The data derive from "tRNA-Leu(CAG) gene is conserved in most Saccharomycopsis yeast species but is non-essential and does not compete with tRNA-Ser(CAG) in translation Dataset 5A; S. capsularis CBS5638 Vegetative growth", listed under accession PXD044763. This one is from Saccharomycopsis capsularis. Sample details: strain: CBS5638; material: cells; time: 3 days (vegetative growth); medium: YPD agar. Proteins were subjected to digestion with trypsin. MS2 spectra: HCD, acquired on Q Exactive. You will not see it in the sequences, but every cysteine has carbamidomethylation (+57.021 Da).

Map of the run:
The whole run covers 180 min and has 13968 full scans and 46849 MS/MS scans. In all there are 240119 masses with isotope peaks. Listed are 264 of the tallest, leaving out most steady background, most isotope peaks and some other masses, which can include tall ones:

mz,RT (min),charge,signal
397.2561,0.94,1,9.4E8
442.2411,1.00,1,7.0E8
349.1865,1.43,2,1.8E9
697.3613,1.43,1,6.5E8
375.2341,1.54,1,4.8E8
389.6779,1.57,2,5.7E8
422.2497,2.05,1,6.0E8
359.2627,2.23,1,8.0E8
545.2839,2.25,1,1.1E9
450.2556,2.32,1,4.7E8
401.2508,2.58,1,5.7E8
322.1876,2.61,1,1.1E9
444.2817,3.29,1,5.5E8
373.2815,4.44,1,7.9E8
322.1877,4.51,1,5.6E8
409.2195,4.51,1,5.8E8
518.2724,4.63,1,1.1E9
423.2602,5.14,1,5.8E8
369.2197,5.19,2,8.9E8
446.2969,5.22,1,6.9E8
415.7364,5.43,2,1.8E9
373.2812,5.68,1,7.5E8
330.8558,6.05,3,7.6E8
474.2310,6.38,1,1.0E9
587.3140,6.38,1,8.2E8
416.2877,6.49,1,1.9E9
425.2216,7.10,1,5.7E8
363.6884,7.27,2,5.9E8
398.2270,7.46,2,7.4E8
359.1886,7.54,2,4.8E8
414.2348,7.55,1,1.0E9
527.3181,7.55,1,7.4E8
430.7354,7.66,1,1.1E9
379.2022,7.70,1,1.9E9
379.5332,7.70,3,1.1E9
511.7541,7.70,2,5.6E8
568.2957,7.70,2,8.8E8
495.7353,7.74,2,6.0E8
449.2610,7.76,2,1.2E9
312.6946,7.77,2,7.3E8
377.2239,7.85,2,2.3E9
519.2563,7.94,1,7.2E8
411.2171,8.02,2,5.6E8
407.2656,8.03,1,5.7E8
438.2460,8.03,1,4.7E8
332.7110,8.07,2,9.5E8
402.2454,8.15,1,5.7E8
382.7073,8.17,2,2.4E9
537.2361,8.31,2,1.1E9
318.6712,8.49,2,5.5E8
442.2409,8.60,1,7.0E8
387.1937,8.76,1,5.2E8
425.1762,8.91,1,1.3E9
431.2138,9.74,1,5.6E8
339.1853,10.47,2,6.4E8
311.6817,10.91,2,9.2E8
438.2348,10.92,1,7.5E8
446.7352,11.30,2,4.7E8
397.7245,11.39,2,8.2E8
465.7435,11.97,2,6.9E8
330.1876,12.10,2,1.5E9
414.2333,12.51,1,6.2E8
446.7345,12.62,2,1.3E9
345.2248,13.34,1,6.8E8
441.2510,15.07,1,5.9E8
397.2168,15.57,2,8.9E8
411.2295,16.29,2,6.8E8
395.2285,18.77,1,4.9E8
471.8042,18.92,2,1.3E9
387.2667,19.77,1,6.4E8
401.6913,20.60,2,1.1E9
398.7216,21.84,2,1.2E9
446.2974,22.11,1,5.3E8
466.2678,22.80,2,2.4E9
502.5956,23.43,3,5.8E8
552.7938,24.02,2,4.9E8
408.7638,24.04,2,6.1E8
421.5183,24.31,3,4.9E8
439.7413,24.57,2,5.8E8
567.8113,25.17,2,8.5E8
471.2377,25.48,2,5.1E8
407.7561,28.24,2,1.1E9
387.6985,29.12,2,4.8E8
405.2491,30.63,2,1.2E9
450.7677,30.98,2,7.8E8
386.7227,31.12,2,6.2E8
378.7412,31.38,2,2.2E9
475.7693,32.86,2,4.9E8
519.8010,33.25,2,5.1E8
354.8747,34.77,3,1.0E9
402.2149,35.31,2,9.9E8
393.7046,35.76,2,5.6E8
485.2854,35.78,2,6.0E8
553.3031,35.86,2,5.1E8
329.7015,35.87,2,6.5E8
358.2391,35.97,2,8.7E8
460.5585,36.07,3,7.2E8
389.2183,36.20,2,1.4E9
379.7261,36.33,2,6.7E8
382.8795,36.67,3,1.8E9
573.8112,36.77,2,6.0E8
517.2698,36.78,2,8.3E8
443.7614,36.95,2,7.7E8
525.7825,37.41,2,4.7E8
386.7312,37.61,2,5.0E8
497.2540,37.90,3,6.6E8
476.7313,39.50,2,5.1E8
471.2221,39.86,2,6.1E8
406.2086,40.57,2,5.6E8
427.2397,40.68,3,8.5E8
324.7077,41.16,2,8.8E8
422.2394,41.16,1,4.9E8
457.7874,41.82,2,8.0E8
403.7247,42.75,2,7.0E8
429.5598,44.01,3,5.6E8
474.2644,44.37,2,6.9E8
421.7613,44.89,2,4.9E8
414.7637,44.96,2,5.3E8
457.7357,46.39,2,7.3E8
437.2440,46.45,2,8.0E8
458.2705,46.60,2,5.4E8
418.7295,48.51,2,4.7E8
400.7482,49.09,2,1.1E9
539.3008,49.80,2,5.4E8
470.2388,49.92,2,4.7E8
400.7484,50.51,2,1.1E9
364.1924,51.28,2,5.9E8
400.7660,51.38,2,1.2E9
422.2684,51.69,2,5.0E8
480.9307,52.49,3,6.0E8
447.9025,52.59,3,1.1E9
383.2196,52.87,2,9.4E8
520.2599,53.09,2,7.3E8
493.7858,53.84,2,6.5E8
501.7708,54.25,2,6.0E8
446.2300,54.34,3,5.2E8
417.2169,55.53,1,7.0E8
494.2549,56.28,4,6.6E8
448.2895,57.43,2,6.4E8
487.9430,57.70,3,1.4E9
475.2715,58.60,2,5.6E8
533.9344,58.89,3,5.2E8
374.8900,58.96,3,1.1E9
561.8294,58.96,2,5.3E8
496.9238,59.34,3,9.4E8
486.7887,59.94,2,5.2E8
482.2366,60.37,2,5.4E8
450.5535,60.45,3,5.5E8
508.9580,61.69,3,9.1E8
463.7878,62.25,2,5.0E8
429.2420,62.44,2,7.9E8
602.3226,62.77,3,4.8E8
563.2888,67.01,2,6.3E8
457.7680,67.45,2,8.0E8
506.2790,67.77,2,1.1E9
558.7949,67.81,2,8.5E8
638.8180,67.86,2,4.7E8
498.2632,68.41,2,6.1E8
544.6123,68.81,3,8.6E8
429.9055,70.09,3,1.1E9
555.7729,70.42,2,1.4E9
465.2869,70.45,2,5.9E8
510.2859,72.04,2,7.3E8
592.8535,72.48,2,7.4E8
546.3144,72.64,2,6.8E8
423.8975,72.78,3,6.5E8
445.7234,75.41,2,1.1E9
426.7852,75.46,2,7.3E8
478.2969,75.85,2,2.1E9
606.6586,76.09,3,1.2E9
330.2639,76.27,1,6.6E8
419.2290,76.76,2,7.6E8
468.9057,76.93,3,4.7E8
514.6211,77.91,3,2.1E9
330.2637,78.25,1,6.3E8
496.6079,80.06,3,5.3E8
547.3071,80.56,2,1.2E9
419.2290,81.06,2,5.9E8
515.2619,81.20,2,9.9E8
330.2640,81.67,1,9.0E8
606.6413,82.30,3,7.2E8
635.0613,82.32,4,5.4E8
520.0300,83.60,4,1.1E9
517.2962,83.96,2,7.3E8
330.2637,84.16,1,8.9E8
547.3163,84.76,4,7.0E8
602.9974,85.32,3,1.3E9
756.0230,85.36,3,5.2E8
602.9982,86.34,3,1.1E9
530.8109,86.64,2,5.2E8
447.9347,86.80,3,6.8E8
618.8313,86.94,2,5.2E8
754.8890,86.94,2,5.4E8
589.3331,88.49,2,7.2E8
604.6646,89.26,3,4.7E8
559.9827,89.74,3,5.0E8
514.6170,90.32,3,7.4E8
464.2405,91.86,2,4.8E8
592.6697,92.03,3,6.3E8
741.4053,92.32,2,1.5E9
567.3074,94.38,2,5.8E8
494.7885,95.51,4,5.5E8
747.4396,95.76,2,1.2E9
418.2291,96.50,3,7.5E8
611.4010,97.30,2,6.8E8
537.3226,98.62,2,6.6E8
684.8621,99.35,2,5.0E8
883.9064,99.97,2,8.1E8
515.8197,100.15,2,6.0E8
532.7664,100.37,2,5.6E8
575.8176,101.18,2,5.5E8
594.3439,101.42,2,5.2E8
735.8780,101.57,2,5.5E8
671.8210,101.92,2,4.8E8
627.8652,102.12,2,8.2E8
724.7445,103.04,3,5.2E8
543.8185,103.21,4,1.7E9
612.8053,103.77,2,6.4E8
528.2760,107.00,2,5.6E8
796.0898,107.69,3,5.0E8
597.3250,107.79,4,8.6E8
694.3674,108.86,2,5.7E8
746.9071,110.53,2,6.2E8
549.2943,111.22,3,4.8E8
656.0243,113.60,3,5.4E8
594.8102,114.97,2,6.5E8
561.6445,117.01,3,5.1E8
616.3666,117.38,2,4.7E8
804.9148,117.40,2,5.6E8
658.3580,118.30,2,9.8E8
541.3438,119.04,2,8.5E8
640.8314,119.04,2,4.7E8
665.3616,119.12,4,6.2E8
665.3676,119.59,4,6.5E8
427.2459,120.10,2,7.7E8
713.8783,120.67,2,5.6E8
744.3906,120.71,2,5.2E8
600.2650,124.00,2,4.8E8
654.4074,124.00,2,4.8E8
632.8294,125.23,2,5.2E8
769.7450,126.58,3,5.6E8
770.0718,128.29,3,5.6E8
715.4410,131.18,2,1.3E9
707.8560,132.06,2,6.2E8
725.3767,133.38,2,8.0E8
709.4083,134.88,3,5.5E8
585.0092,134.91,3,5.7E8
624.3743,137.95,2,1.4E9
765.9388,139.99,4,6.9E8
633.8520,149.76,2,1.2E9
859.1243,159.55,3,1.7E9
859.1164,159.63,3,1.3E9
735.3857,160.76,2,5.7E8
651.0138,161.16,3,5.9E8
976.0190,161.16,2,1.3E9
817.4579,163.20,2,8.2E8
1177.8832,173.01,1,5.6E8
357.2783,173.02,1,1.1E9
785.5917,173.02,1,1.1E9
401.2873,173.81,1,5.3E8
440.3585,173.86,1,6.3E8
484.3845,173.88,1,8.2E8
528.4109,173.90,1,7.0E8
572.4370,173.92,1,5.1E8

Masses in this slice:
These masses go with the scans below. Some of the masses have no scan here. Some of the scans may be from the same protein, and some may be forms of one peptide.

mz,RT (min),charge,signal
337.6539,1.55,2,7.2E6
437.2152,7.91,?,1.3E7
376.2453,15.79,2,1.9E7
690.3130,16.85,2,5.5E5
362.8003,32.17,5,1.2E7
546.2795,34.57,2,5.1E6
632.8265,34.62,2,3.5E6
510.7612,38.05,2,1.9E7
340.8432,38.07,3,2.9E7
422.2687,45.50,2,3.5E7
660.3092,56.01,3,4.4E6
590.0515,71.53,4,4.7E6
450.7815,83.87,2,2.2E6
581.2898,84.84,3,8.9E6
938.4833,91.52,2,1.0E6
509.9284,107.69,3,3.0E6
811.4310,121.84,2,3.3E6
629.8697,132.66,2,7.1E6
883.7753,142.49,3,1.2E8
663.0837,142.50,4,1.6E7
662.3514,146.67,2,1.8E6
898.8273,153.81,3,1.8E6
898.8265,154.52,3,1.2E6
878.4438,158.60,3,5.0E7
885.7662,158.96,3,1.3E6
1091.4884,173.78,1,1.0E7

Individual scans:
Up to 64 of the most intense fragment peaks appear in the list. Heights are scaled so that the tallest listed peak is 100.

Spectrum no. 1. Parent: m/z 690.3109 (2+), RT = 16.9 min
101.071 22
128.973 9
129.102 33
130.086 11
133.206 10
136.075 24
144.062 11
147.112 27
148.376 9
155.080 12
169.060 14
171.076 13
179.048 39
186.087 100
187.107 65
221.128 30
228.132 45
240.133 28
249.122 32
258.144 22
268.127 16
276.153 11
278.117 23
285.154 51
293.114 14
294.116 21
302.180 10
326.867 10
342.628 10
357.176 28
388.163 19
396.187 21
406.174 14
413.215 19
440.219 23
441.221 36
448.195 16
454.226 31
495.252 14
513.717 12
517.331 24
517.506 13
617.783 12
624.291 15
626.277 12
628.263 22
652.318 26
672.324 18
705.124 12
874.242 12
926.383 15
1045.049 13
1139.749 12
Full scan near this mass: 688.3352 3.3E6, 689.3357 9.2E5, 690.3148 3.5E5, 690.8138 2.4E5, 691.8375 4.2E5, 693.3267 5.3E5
Assignment: unknown

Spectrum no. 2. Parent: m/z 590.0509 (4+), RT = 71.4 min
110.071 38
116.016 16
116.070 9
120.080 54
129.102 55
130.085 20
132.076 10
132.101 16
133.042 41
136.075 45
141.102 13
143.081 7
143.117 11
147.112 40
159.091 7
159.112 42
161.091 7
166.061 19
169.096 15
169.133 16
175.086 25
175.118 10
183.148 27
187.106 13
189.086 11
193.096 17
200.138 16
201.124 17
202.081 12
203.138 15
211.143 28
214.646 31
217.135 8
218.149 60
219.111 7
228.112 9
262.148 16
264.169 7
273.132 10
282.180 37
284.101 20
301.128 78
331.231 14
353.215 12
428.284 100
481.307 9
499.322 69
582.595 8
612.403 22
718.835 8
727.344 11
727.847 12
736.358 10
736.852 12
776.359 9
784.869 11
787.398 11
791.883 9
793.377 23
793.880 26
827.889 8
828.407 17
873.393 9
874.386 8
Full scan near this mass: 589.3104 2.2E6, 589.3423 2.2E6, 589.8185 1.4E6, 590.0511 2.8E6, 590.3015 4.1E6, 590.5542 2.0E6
Assignment: YAGQTIISNASCTTNCLAPLAK selected as M+3
Certainty: 80%
Could also be: YAGQTIISN[+0.9840]ASCTTNCLAPLAK selected as M+2 - 5%
Either deamidation, or the instrument picked a heavier isotope.
Peak labels (top candidate): 129.102: y1-H2O; 130.085: y1-NH3; 133.042: immonium C(cam); 136.075: immonium Y; 147.112: y1; 200.138: y2-H2O; 201.124: y2-NH3; 214.646: y4^2+; 218.149: y2; 282.180: int LAP; 331.231: y3; 353.215: int APLA; 428.284: y4; 499.322: y5; 612.403: y6

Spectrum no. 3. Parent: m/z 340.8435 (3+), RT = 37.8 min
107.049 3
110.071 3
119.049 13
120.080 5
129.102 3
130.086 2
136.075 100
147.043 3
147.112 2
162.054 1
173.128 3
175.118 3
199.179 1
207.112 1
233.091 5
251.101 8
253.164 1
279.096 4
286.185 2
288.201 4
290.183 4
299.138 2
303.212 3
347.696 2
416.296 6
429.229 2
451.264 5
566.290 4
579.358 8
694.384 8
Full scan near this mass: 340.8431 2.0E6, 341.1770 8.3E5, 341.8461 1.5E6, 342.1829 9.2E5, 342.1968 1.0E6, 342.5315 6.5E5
Assignment: YYDYLRK
Certainty: 99%
Peak labels: 129.102: y1-H2O; 130.086: y1-NH3; 136.075: immonium Y; 147.112: y1; 251.101: int YD-CO; 279.096: int YD; 286.185: y2-NH3; 290.183: y4^2+; 299.138: a2; 303.212: y2; 347.696: y5^2+; 416.296: y3; 429.229: y6^2+; 579.358: y4; 694.384: y5

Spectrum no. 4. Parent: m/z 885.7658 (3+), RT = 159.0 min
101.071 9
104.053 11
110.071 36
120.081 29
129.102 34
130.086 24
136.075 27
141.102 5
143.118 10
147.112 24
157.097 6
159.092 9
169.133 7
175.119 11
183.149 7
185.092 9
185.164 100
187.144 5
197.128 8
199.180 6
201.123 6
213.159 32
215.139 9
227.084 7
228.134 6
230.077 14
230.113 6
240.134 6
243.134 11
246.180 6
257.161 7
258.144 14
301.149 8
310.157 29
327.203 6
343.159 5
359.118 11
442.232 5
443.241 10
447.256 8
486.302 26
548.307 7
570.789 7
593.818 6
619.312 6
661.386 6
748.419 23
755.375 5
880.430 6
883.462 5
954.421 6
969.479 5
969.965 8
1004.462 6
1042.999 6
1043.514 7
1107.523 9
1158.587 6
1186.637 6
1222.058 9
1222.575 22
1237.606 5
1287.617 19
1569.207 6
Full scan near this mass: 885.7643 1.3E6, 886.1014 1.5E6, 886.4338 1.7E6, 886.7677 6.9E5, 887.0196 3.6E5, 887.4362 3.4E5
Assignment: VINDEFGIEEGLMTTVHSITATQK with a sodium ion in place of a proton (+21.982 Da); the site is not settled
Certainty: 90%
Peak labels: 101.071: immonium Q; 104.053: immonium M; 110.071: immonium H; 120.081: immonium F; 129.102: y1-H2O; 130.086: y1-NH3; 147.112: y1; 185.164: a2; 187.144: int IT-CO; 197.128: int IT-H2O; 201.123: int TV; 213.159: b2; 215.139: int IT; 228.134: int IN; 230.077: int ND; 230.113: int TQ; 257.161: y2-H2O; 258.144: y2-NH3; 301.149: int ATQ; 327.203: b3; 343.159: int IND; 359.118: int NDE; 442.232: b4; 443.241: y8^2+; 447.256: y4; 548.307: y5; 593.818: y11^2+; 661.386: y6; 748.419: y7; 969.479: y18^2+; 1042.999: y19^2+; 1107.523: y20^2+; 1186.637: y11; 1222.058: y22^2+

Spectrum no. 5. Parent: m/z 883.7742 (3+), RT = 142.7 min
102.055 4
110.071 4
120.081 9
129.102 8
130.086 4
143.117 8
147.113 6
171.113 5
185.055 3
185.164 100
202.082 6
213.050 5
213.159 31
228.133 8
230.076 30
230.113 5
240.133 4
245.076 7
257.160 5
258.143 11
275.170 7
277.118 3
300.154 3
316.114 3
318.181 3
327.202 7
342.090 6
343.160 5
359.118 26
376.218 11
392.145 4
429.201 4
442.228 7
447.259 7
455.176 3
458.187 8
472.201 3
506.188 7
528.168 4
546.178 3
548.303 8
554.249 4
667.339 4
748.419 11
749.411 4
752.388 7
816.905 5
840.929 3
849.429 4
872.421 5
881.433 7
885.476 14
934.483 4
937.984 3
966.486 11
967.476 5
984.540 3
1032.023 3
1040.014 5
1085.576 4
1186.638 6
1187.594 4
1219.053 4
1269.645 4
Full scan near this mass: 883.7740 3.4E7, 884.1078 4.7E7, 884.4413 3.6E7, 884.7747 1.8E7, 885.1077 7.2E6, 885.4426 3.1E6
Against scan 4, this peptide measures about 5.97 Da lighter. Recurring here: scan 4's b2, b3, b4, y1, y4, y5, y7 and y11. Shifted by that mass, divided by the ion's charge: that scan's y18^2+ to 966.486, y19^2+ to 1040.014.
Assignment: VINDEFGIEEGLM[+15.9949]TTVHSITATQK
Certainty: 99%
Peak labels: 102.055: immonium E; 110.071: immonium H; 120.081: immonium F; 129.102: y1-H2O; 130.086: y1-NH3; 143.117: int GI-CO; 147.113: y1; 171.113: int GI; 185.164: a2; 202.082: int ND-CO; 213.159: b2; 228.133: int IN; 230.076: int ND; 230.113: int TQ; 245.076: int DE; 257.160: y2-H2O; 258.143: y2-NH3; 275.170: y2; 277.118: int EF; 300.154: int GIE; 316.114: int EEG; 318.181: int FGI; 327.202: b3; 343.160: int IND; 359.118: int NDE; 376.218: y3; 392.145: int DEF; 442.228: b4; 447.259: y4; 472.201: int INDE; 506.188: int NDEF; 548.303: y5; 554.249: b5-NH3; 667.339: y12^2+; 748.419: y7; 752.388: y14^2+; 816.905: y15^2+; 872.421: y16-H2O^2+; 881.433: y16^2+; 885.476: y8; 934.483: y18-CH4SO^2+; 937.984: y17^2+; 966.486: y18^2+; 984.540: y9; 1040.014: y19^2+; 1085.576: y10; 1186.638: y11

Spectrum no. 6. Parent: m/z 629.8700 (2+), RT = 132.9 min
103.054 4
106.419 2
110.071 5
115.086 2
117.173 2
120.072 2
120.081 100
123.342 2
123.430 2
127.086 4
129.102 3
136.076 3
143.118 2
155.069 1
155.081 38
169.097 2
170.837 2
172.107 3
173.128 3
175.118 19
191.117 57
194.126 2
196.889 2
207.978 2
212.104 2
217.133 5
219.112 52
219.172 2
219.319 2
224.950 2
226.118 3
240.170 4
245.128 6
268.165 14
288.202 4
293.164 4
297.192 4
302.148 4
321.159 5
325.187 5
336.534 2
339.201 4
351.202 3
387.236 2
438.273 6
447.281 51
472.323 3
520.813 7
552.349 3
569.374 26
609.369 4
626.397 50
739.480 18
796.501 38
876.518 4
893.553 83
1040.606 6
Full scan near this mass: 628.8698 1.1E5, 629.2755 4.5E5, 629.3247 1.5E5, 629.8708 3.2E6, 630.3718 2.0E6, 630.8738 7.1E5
Assignment: AFFPGIGPALLR
Certainty: 99%
Peak labels: 120.081: immonium F; 127.086: int PG-CO; 155.081: int PG; 169.097: int PA; 175.118: y1; 191.117: a2; 217.133: int FP-CO; 219.112: b2; 226.118: int GPA; 245.128: int FP; 268.165: int PGI; 288.202: y2; 302.148: int FPG; 325.187: int PGIG; 339.201: int IGPA; 447.281: y9^2+; 472.323: y4; 520.813: y10^2+; 552.349: y5-NH3; 569.374: y5; 609.369: y6-NH3; 626.397: y6; 739.480: y7; 796.501: y8; 893.553: y9

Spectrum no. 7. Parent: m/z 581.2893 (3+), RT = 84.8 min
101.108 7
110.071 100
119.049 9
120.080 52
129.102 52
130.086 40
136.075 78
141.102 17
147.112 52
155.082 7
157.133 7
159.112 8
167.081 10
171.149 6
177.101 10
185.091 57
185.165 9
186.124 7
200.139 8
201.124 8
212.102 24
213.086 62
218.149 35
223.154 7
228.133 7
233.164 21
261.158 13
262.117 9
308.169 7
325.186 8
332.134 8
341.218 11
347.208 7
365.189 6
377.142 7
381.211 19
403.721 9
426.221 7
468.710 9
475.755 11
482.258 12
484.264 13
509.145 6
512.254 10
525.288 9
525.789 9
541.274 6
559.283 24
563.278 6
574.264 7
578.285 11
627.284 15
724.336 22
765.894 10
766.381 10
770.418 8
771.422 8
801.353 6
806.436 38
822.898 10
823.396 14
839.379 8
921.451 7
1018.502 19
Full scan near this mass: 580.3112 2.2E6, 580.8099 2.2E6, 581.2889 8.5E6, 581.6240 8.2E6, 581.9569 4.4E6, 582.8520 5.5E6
Assignment: PDFGGLHPDPNLTYAK
Certainty: 99%
Peak labels: 101.108: immonium K; 110.071: immonium H; 120.080: immonium F; 129.102: y1-H2O; 130.086: y1-NH3; 136.075: immonium Y; 147.112: y1; 185.091: a2; 200.139: y2-H2O; 201.124: y2-NH3; 212.102: int PN; 213.086: b2; 218.149: y2; 228.133: int NL; 262.117: int FGG; 308.169: int GLH; 325.186: int PNL; 365.189: int GGLH; 377.142: int DFGG; 381.211: y3; 403.721: y7^2+; 468.710: b9^2+; 482.258: y4; 574.264: b11^2+; 578.285: y10^2+; 724.336: b7; 806.436: y7; 822.898: y15^2+; 823.396: y15^2+ 13C

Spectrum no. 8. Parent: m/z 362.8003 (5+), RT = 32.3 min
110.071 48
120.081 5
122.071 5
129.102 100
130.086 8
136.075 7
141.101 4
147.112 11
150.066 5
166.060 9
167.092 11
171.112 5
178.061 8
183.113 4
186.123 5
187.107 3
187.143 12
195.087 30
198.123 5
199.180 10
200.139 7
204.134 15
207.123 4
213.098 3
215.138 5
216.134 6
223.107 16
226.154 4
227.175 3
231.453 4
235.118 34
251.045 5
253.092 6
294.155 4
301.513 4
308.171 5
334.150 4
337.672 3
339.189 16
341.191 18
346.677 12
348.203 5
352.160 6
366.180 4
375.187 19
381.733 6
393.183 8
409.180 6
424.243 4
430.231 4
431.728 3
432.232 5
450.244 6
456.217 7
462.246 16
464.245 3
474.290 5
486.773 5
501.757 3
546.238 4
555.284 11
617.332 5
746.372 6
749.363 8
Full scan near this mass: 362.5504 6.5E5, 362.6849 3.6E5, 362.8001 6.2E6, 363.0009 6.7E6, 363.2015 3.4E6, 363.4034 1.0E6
Assignment: no reliable match

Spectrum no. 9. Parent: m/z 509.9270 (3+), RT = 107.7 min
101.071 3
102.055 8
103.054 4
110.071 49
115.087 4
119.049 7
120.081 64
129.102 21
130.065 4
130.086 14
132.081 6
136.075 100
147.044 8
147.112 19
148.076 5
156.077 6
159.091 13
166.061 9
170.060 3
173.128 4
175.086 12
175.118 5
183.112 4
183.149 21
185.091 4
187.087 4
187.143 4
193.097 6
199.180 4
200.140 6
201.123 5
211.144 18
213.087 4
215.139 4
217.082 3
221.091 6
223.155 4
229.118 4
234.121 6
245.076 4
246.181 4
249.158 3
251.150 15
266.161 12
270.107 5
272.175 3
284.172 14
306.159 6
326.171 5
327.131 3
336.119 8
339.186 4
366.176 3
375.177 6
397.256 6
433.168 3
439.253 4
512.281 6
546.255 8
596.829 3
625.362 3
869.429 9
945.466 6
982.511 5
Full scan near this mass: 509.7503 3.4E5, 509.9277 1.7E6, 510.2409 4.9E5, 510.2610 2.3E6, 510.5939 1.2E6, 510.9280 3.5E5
Assignment: YGDPLLDELDIHK
Certainty: 99%
Peak labels: 102.055: immonium E; 110.071: immonium H; 129.102: y1-H2O; 130.086: y1-NH3; 136.075: immonium Y; 147.112: y1; 183.149: int PL-CO; 185.091: int DP-CO; 193.097: a2; 201.123: int LD-CO; 211.144: int PL; 213.087: int DP; 217.082: int DE-CO; 221.091: b2; 223.155: int IH-CO; 229.118: int LD; 245.076: int DE; 251.150: int IH; 266.161: y2-H2O; 270.107: int GDP; 284.172: y2; 326.171: int DPL; 336.119: b3; 366.176: int DIH; 397.256: y3; 433.168: b4; 439.253: int DPLL; 512.281: y4; 546.255: b5; 596.829: y10^2+; 625.362: y5; 869.429: y7; 982.511: y8

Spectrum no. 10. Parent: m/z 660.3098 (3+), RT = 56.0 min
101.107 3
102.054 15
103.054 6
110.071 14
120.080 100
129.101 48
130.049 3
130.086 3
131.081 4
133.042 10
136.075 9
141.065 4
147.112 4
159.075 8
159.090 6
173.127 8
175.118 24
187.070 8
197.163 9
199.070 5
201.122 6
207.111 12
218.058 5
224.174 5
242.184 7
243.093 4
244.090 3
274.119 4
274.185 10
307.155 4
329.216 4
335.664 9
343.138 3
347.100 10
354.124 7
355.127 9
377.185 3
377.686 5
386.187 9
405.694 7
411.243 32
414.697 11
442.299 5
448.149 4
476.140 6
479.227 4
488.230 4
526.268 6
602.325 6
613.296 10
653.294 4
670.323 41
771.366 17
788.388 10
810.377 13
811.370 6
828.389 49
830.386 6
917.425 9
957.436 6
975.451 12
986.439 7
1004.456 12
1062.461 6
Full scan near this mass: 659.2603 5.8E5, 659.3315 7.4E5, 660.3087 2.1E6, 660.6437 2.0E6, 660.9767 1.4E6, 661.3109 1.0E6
Assignment: KLSICGEESFGTGSDHVR
Certainty: 99%
Peak labels: 101.107: a1; 102.054: immonium E; 110.071: immonium H; 120.080: immonium F; 131.081: int GT-CO; 133.042: immonium C(cam); 141.065: int GT-H2O; 159.075: int GT; 173.127: int LS-CO; 175.118: y1; 187.070: int GE; 201.122: int LS; 218.058: int CG; 224.174: b2-H2O; 242.184: b2; 274.119: int IC; 274.185: y2; 307.155: y5^2+; 329.216: b3; 335.664: y6^2+; 347.100: int CGE; 377.185: y7-H2O^2+; 386.187: y7^2+; 405.694: y8-H2O^2+; 411.243: y3; 414.697: y8^2+; 442.299: b4; 476.140: int CGEE; 479.227: y9-H2O^2+; 488.230: y9^2+; 526.268: y4; 602.325: b5; 613.296: y5; 653.294: y6-NH3; 670.323: y6; 771.366: y7; 788.388: b7; 810.377: y8-H2O; 811.370: y8-NH3; 828.389: y8; 917.425: b8; 957.436: y9-H2O; 975.451: y9; 986.439: b9-H2O; 1004.456: b9

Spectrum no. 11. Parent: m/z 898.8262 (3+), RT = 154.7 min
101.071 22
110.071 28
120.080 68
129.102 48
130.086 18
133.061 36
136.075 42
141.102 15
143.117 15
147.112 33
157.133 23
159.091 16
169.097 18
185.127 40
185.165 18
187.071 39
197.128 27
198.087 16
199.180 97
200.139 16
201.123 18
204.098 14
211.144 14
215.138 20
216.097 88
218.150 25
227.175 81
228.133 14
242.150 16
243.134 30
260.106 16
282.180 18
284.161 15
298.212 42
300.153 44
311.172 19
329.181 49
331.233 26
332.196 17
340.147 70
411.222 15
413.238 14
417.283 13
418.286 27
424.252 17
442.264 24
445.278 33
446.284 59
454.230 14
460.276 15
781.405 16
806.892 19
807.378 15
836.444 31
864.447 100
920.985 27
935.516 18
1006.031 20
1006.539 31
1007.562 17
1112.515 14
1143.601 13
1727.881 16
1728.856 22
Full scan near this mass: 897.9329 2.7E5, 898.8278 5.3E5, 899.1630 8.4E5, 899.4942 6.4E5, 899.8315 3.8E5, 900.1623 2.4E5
Assignment: LLSQLEGIIPALESSHAVYGGVELAK
Certainty: 99%
Peak labels: 101.071: immonium Q; 110.071: immonium H; 129.102: y1-H2O; 130.086: y1-NH3; 136.075: immonium Y; 147.112: y1; 199.180: a2; 200.139: y2-H2O; 201.123: y2-NH3; 218.150: y2; 227.175: b2; 282.180: int IPA; 300.153: int LEG; 311.172: int LSQ-H2O; 329.181: int LSQ; 331.233: y3; 411.222: int PALE; 413.238: int LEGI; 424.252: b4-H2O; 442.264: b4; 460.276: y4; 836.444: y8; 864.447: y17^2+; 920.985: y18^2+; 935.516: y9; 1006.031: y20^2+; 1006.539: y10; 1143.601: y11; 1727.881: y17

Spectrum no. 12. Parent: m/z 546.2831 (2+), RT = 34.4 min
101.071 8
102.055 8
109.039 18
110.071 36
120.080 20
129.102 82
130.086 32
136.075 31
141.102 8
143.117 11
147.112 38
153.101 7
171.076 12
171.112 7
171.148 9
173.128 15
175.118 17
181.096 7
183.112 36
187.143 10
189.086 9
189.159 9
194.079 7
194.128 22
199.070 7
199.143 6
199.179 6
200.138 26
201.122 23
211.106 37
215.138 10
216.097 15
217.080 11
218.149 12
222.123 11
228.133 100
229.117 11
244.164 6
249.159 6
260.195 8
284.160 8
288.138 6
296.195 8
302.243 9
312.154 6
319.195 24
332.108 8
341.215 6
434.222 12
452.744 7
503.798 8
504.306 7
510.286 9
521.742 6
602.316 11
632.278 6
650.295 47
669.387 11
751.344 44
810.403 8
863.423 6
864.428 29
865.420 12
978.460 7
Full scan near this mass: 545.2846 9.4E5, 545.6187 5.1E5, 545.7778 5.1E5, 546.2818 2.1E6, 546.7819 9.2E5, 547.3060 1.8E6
Assignment: LNLTSEDTAK
Certainty: 99%
Peak labels: 102.055: immonium E; 129.102: y1-H2O; 130.086: y1-NH3; 147.112: y1; 171.076: int TS-H2O; 187.143: int LT-CO; 189.086: int TS; 199.070: int SE-H2O; 200.138: a2; 201.122: y2-NH3; 211.106: b2-NH3; 215.138: int LT; 217.080: int SE; 218.149: y2; 228.133: b2; 319.195: y3; 332.108: int SED; 341.215: b3; 434.222: y4; 650.295: y6; 751.344: y7; 864.428: y8; 978.460: y9

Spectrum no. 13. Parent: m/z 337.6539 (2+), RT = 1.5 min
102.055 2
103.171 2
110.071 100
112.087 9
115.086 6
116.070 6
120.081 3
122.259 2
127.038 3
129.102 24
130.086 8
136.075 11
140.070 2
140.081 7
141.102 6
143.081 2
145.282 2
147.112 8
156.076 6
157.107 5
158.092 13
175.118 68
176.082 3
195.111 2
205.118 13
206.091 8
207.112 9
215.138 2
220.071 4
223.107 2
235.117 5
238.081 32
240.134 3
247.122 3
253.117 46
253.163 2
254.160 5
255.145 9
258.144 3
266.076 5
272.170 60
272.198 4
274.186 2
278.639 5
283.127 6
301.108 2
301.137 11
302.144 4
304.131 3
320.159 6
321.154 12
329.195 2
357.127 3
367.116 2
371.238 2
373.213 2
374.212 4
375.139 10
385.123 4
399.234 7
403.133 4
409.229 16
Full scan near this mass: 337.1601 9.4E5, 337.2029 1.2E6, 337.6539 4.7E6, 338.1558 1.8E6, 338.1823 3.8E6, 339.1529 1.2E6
Assignment: unassigned

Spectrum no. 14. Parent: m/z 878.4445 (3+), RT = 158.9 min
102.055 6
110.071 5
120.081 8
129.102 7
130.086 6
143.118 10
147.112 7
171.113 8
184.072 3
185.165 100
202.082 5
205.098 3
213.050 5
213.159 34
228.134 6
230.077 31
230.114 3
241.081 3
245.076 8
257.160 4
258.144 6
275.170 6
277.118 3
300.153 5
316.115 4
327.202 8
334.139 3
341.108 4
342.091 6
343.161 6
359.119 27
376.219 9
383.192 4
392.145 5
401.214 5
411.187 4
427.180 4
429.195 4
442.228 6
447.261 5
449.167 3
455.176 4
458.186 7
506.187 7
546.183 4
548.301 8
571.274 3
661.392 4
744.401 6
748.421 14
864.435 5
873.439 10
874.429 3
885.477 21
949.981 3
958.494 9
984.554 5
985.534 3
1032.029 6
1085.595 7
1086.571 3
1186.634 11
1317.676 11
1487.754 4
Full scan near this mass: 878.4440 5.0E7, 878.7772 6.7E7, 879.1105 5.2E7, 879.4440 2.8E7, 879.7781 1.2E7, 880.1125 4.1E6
Relative to scan 5, this peptide measures about 15.99 Da lighter. Recurring here: scan 5's y3, y4, y5, y7, y8, y9, y10 and y11. Shifted by that mass, divided by the ion's charge: scan 5's y14^2+ to 744.401, y16^2+ to 873.439, y18^2+ to 958.494, y19^2+ to 1032.029.
Assignment: VINDEFGIEEGLMTTVHSITATQK
Certainty: 99%
Peak labels: 102.055: immonium E; 110.071: immonium H; 120.081: immonium F; 129.102: y1-H2O; 130.086: y1-NH3; 143.118: int GI-CO; 147.112: y1; 171.113: int GI; 185.165: a2; 202.082: int ND-CO; 205.098: int FG; 213.159: b2; 228.134: int IN; 230.077: int ND; 230.114: int TQ; 245.076: int DE; 257.160: y2-H2O; 258.144: y2-NH3; 275.170: y2; 277.118: int EF; 300.153: int GIE; 316.115: int EEG; 327.202: b3; 334.139: int EFG; 341.108: int NDE-H2O; 343.161: int IND; 359.119: int NDE; 376.219: y3; 392.145: int DEF; 429.195: int GIEE; 442.228: b4; 447.261: y4; 449.167: int DEFG; 506.187: int NDEF; 548.301: y5; 571.274: b5; 661.392: y6; 744.401: y14^2+; 748.421: y7; 864.435: y16-H2O^2+; 873.439: y16^2+; 885.477: y8; 949.981: y18-NH3^2+; 958.494: y18^2+; 984.554: y9; 1032.029: y19^2+; 1085.595: y10; 1186.634: y11; 1317.676: y12

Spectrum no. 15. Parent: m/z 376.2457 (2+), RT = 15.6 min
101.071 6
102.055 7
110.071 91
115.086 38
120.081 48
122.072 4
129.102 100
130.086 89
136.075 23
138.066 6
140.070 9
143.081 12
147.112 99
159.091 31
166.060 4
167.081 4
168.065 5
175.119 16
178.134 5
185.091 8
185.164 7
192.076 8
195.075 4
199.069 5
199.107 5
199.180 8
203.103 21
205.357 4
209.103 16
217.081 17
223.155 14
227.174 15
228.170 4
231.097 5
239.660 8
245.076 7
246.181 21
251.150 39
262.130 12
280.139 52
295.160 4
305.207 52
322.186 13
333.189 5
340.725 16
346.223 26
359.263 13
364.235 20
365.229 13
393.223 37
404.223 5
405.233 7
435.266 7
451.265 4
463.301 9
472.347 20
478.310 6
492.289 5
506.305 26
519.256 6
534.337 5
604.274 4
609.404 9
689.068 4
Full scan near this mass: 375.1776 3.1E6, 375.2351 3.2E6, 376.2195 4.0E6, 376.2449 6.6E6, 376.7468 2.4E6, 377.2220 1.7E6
Assignment: AAHLLVK
Certainty: 95%
Peak labels: 110.071: immonium H; 115.086: a2; 129.102: y1-H2O; 130.086: y1-NH3; 143.081: b2; 147.112: y1; 199.180: int LL-CO; 209.103: int AH; 223.155: int HL-CO; 227.174: int LL; 228.170: y2-H2O; 246.181: y2; 251.150: int HL; 262.130: b3-H2O; 280.139: b3; 305.207: y5^2+; 322.186: int AHL; 340.725: y6^2+; 359.263: y3; 364.235: int HLL; 365.229: a4; 393.223: b4; 435.266: int AHLL; 463.301: int HLLV; 472.347: y4; 478.310: a5; 506.305: b5; 609.404: y5

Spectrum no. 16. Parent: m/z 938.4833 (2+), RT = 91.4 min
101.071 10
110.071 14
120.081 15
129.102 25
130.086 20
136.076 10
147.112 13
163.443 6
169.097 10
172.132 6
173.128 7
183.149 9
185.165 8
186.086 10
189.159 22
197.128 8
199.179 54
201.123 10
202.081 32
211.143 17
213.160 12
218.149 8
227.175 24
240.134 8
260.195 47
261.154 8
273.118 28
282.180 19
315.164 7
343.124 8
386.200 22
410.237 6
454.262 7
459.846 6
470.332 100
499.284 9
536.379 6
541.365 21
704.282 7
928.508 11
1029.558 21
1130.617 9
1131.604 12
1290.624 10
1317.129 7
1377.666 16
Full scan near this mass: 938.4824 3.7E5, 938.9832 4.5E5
Assignment: IISNASCTTNCLAPLIK
Certainty: 99%
Peak labels: 129.102: y1-H2O; 130.086: y1-NH3; 147.112: y1; 169.097: int AP; 173.128: int IS-CO; 183.149: int PL-CO; 186.086: int NA; 199.179: a2; 201.123: int IS; 202.081: int SN; 211.143: int PL; 227.175: b2; 260.195: y2; 273.118: int SNA; 282.180: int LAP; 315.164: int ISN; 386.200: int ISNA; 410.237: b4-H2O; 470.332: y4; 499.284: b5; 541.365: y5; 1029.558: y9; 1130.617: y10; 1377.666: y12

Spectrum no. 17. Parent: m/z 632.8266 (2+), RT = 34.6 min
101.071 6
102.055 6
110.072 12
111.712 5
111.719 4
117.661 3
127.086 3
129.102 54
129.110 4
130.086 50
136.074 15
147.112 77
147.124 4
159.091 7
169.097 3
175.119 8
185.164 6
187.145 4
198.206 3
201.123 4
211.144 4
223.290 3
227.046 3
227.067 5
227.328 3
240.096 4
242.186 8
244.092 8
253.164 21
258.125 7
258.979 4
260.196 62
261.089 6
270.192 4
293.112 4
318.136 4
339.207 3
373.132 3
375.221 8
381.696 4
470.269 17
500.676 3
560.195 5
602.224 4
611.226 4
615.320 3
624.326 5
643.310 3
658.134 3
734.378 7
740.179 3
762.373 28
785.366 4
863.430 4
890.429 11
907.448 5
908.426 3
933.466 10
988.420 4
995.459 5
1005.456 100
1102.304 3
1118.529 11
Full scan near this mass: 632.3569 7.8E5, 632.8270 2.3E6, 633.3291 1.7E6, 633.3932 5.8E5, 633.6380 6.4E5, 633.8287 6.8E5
Assignment: no peptide assigned

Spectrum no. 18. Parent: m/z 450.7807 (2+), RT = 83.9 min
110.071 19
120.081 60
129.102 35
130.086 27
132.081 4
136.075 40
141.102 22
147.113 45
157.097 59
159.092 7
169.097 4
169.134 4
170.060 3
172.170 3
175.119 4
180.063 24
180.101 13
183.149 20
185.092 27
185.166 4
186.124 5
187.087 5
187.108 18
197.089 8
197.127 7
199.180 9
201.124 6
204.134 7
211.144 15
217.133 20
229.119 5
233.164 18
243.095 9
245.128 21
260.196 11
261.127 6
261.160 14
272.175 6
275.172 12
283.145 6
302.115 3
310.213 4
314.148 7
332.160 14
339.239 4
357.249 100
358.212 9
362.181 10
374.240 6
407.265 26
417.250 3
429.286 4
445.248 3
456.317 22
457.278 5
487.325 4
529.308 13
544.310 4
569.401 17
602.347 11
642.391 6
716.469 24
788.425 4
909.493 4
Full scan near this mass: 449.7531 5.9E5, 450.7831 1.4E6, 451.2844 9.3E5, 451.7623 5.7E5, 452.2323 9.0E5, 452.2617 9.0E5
Assignment: SPFIVPLK
Certainty: 99%
Peak labels: 120.081: immonium F; 129.102: y1-H2O; 130.086: y1-NH3; 147.113: y1; 157.097: a2; 169.134: int VP-CO; 183.149: int PL-CO; 185.092: b2; 197.127: int VP; 211.144: int PL; 217.133: int PF-CO; 233.164: int FI-CO; 245.128: int PF; 260.196: y2; 261.160: int FI; 310.213: int IVP; 314.148: b3-H2O; 332.160: b3; 339.239: y3-H2O; 357.249: y3; 358.212: int PFI; 407.265: y7^2+; 417.250: a4; 445.248: b4; 456.317: y4; 457.278: int PFIV; 544.310: b5; 569.401: y5; 716.469: y6

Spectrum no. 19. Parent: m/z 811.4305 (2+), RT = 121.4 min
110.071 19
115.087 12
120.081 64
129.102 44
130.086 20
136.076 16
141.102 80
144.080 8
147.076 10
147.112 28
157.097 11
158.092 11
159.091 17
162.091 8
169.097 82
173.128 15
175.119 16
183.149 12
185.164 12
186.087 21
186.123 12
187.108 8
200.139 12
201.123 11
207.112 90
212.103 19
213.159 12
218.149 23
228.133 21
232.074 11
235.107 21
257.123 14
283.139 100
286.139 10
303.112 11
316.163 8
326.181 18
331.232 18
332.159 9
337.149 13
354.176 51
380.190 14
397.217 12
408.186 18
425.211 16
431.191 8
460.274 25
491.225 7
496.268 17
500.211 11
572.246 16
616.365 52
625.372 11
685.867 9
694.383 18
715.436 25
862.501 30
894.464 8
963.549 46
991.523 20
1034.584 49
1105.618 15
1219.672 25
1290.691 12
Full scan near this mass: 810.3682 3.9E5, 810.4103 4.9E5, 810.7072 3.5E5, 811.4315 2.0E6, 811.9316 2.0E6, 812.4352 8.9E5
Assignment: SFPANAATFVGVE[+14.0157]VAK
Certainty: 50%
Peak labels: 120.081: immonium F; 129.102: y1-H2O; 130.086: y1-NH3; 141.102: int PA-CO; 147.112: y1; 157.097: int VG; 158.092: int AN-CO; 169.097: int PA; 186.087: int AN; 200.139: y2-H2O; 201.123: y2-NH3; 207.112: a2; 218.149: y2; 235.107: b2; 257.123: int ANA; 283.139: int PAN; 316.163: int FPA; 332.159: b3; 354.176: int PANA; 425.211: int PANAA; 460.274: y4; 500.211: b5-NH3; 616.365: y6; 685.867: y14-NH3^2+; 694.383: y14^2+; 715.436: y7; 862.501: y8; 963.549: y9; 1034.584: y10; 1105.618: y11; 1219.672: y12; 1290.691: y13

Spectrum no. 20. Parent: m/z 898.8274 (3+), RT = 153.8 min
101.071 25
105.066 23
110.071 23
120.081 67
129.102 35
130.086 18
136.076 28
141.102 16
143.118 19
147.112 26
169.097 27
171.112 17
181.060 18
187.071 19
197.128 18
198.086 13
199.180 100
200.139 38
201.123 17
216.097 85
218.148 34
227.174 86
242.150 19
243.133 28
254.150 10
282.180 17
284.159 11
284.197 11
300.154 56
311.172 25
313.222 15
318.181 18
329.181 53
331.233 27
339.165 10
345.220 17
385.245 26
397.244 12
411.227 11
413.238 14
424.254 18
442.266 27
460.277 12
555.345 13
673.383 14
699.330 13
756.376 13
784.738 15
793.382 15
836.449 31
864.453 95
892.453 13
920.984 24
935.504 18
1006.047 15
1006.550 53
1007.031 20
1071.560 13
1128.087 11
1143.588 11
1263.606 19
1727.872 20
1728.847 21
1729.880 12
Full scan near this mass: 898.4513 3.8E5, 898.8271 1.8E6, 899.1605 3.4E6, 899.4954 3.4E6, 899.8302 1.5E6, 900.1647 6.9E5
Same precursor as scan 11. The peaks in common include scan 11's y4, y8, y9, y10, y17, y17^2+, y18^2+ and y20^2+.
Assignment: LLSQLEGIIPALESSHAVYGGVELAK
Certainty: 99%
Peak labels: 101.071: immonium Q; 110.071: immonium H; 129.102: y1-H2O; 130.086: y1-NH3; 136.076: immonium Y; 141.102: int PA-CO; 143.118: int GI-CO; 147.112: y1; 169.097: int PA; 171.112: int GI; 187.071: int EG; 198.086: int SQ-H2O; 199.180: a2; 200.139: y2-H2O; 201.123: y2-NH3; 216.097: int SQ; 218.148: y2; 227.174: b2; 242.150: int QL; 243.133: int LE; 282.180: int IPA; 284.197: int GII; 300.154: int LEG; 311.172: int LSQ-H2O; 313.222: y3-H2O; 329.181: int LSQ; 331.233: y3; 413.238: int LEGI; 424.254: b4-H2O; 442.266: b4; 460.277: y4; 555.345: b5; 673.383: y7; 836.449: y8; 864.453: y17^2+; 920.984: y18^2+; 935.504: y9; 1006.047: y20^2+; 1006.550: y10; 1727.872: y17

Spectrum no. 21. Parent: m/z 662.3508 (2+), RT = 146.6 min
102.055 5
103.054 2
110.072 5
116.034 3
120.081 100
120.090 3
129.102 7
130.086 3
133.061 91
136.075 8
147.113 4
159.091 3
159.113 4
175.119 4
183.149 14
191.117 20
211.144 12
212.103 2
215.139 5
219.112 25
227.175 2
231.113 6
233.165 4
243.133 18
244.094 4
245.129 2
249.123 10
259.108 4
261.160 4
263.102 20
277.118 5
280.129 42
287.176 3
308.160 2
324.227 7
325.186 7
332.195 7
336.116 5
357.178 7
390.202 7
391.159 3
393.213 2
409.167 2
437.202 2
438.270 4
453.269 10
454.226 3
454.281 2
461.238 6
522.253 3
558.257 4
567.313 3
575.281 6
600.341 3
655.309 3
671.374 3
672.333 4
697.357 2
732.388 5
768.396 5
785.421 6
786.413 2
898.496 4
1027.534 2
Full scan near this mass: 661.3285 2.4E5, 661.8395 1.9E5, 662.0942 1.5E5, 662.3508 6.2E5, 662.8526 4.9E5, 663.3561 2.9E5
Assignment: not identified

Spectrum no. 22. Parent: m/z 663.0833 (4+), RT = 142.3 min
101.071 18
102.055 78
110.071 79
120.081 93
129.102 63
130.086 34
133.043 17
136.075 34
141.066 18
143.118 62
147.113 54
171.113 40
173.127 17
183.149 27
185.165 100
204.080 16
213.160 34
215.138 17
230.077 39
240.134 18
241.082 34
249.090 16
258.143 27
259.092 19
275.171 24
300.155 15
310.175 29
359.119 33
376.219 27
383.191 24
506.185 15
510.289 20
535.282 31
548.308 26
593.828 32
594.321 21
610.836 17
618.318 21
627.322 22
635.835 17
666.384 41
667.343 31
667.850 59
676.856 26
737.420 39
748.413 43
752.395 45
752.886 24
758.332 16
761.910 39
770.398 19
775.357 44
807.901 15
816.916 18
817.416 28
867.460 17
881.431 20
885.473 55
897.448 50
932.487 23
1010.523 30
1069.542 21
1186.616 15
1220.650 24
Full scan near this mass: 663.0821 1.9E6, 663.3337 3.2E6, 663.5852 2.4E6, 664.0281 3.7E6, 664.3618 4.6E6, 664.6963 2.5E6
The same neutral mass as scan 5, in a different charge state and at about the same time. Recurring here: scan 5's y3, y5, y7, y8, y12^2+, y14^2+, y15^2+ and y16^2+.
Assignment: VINDEFGIEEGLM[+15.9949]TTVHSITATQK
Certainty: 99%
Peak labels: 101.071: immonium Q; 102.055: immonium E; 110.071: immonium H; 120.081: immonium F; 129.102: y1-H2O; 130.086: y1-NH3; 143.118: int GI-CO; 147.113: y1; 171.113: int GI; 185.165: a2; 213.160: b2; 215.138: int IT; 230.077: int ND; 241.082: int EE-H2O; 249.090: int M[+15.9949]T; 258.143: y2-NH3; 259.092: int EE; 275.171: y2; 300.155: int GIE; 310.175: b3-NH3; 359.119: int NDE; 376.219: y3; 506.185: int NDEF; 548.308: y5; 593.828: y11^2+; 667.343: y12^2+; 748.413: y7; 752.395: y14^2+; 758.332: b7-NH3; 775.357: b7; 816.916: y15^2+; 817.416: y15^2+ 13C; 867.460: y8-H2O; 881.431: y16^2+; 885.473: y8

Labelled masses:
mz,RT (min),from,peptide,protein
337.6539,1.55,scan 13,unknown,-
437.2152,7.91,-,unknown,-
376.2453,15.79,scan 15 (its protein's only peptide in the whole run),AAHLLVK,Peptidyl-prolyl cis-trans isomerase (A0AAV5QS01) (rests on one peptide)
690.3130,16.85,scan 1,unknown,-
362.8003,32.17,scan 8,unknown,-
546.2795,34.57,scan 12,LNLTSEDTAK,non-specific serine/threonine protein kinase (A0AAV5QSD9)
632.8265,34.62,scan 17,unknown,-
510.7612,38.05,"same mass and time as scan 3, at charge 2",YYDYLRK,Ribosomal 60S subunit protein L16A (A0AAV5QLA8)
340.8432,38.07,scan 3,YYDYLRK,Ribosomal 60S subunit protein L16A (A0AAV5QLA8)
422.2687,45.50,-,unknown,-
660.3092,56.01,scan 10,KLSICGEESFGTGSDHVR,"phosphoglucomutase (alpha-D-glucose-1,6-bisphosphate-dependent) (A0AAV5QSN5)"
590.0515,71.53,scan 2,YAGQTIISNASCTTNCLAPLAK selected as M+3 (uncertain),Glyceraldehyde-3-phosphate dehydrogenase (A0AAV5QDP2)
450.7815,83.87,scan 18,SPFIVPLK,non-specific serine/threonine protein kinase (A0AAV5QSD9)
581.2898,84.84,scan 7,PDFGGLHPDPNLTYAK,"phosphoglucomutase (alpha-D-glucose-1,6-bisphosphate-dependent) (A0AAV5QSN5)"
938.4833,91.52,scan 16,IISNASCTTNCLAPLIK,a variant or close relative of Glyceraldehyde-3-phosphate dehydrogenase (A0AAV5QDP2)
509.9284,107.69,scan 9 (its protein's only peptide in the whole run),YGDPLLDELDIHK,Phosphatase (A0AAV5QJM4) (rests on one peptide)
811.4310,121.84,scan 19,SFPANAATFVGVE[+14.0157]VAK (only a guess),"Carnitine:acyl carnitine antiporter (A0AAV5QHG9), if the peptide is right"
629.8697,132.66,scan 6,AFFPGIGPALLR,Carnitine:acyl carnitine antiporter (A0AAV5QHG9)
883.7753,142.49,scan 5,VINDEFGIEEGLM[+15.9949]TTVHSITATQK,Glyceraldehyde-3-phosphate dehydrogenase (A0AAV5QDP2)
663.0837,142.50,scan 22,VINDEFGIEEGLM[+15.9949]TTVHSITATQK,Glyceraldehyde-3-phosphate dehydrogenase (A0AAV5QDP2)
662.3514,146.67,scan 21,unknown,-
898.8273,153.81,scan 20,LLSQLEGIIPALESSHAVYGGVELAK,Tryptophan synthase (A0AAV5QL85)
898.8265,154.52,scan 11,LLSQLEGIIPALESSHAVYGGVELAK,Tryptophan synthase (A0AAV5QL85)
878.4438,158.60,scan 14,VINDEFGIEEGLMTTVHSITATQK,Glyceraldehyde-3-phosphate dehydrogenase (A0AAV5QDP2)
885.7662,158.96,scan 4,VINDEFGIEEGLMTTVHSITATQK with a sodium ion in place of a proton (+21.982 Da) (unlocalised),Glyceraldehyde-3-phosphate dehydrogenase (A0AAV5QDP2)
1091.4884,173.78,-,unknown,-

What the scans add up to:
- Scans 2, 4, 5, 14, 16 and 22: 3 peptides of Glyceraldehyde-3-phosphate dehydrogenase (DASC09_001690, A0AAV5QDP2, Saccharomycopsis crataegensis) or of its close relatives.
- Scans 7 and 10: 2 peptides of phosphoglucomutase (alpha-D-glucose-1,6-bisphosphate-dependent) (DASC09_050740, A0AAV5QSN5, Saccharomycopsis crataegensis). These scans cover residues 254-269 and 368-385 of its 565 residues.
- Scans 12 and 18: 2 peptides of non-specific serine/threonine protein kinase (DASC09_051580, A0AAV5QSD9, Saccharomycopsis crataegensis). These scans cover residues 414-421 and 504-513 of its 752 residues.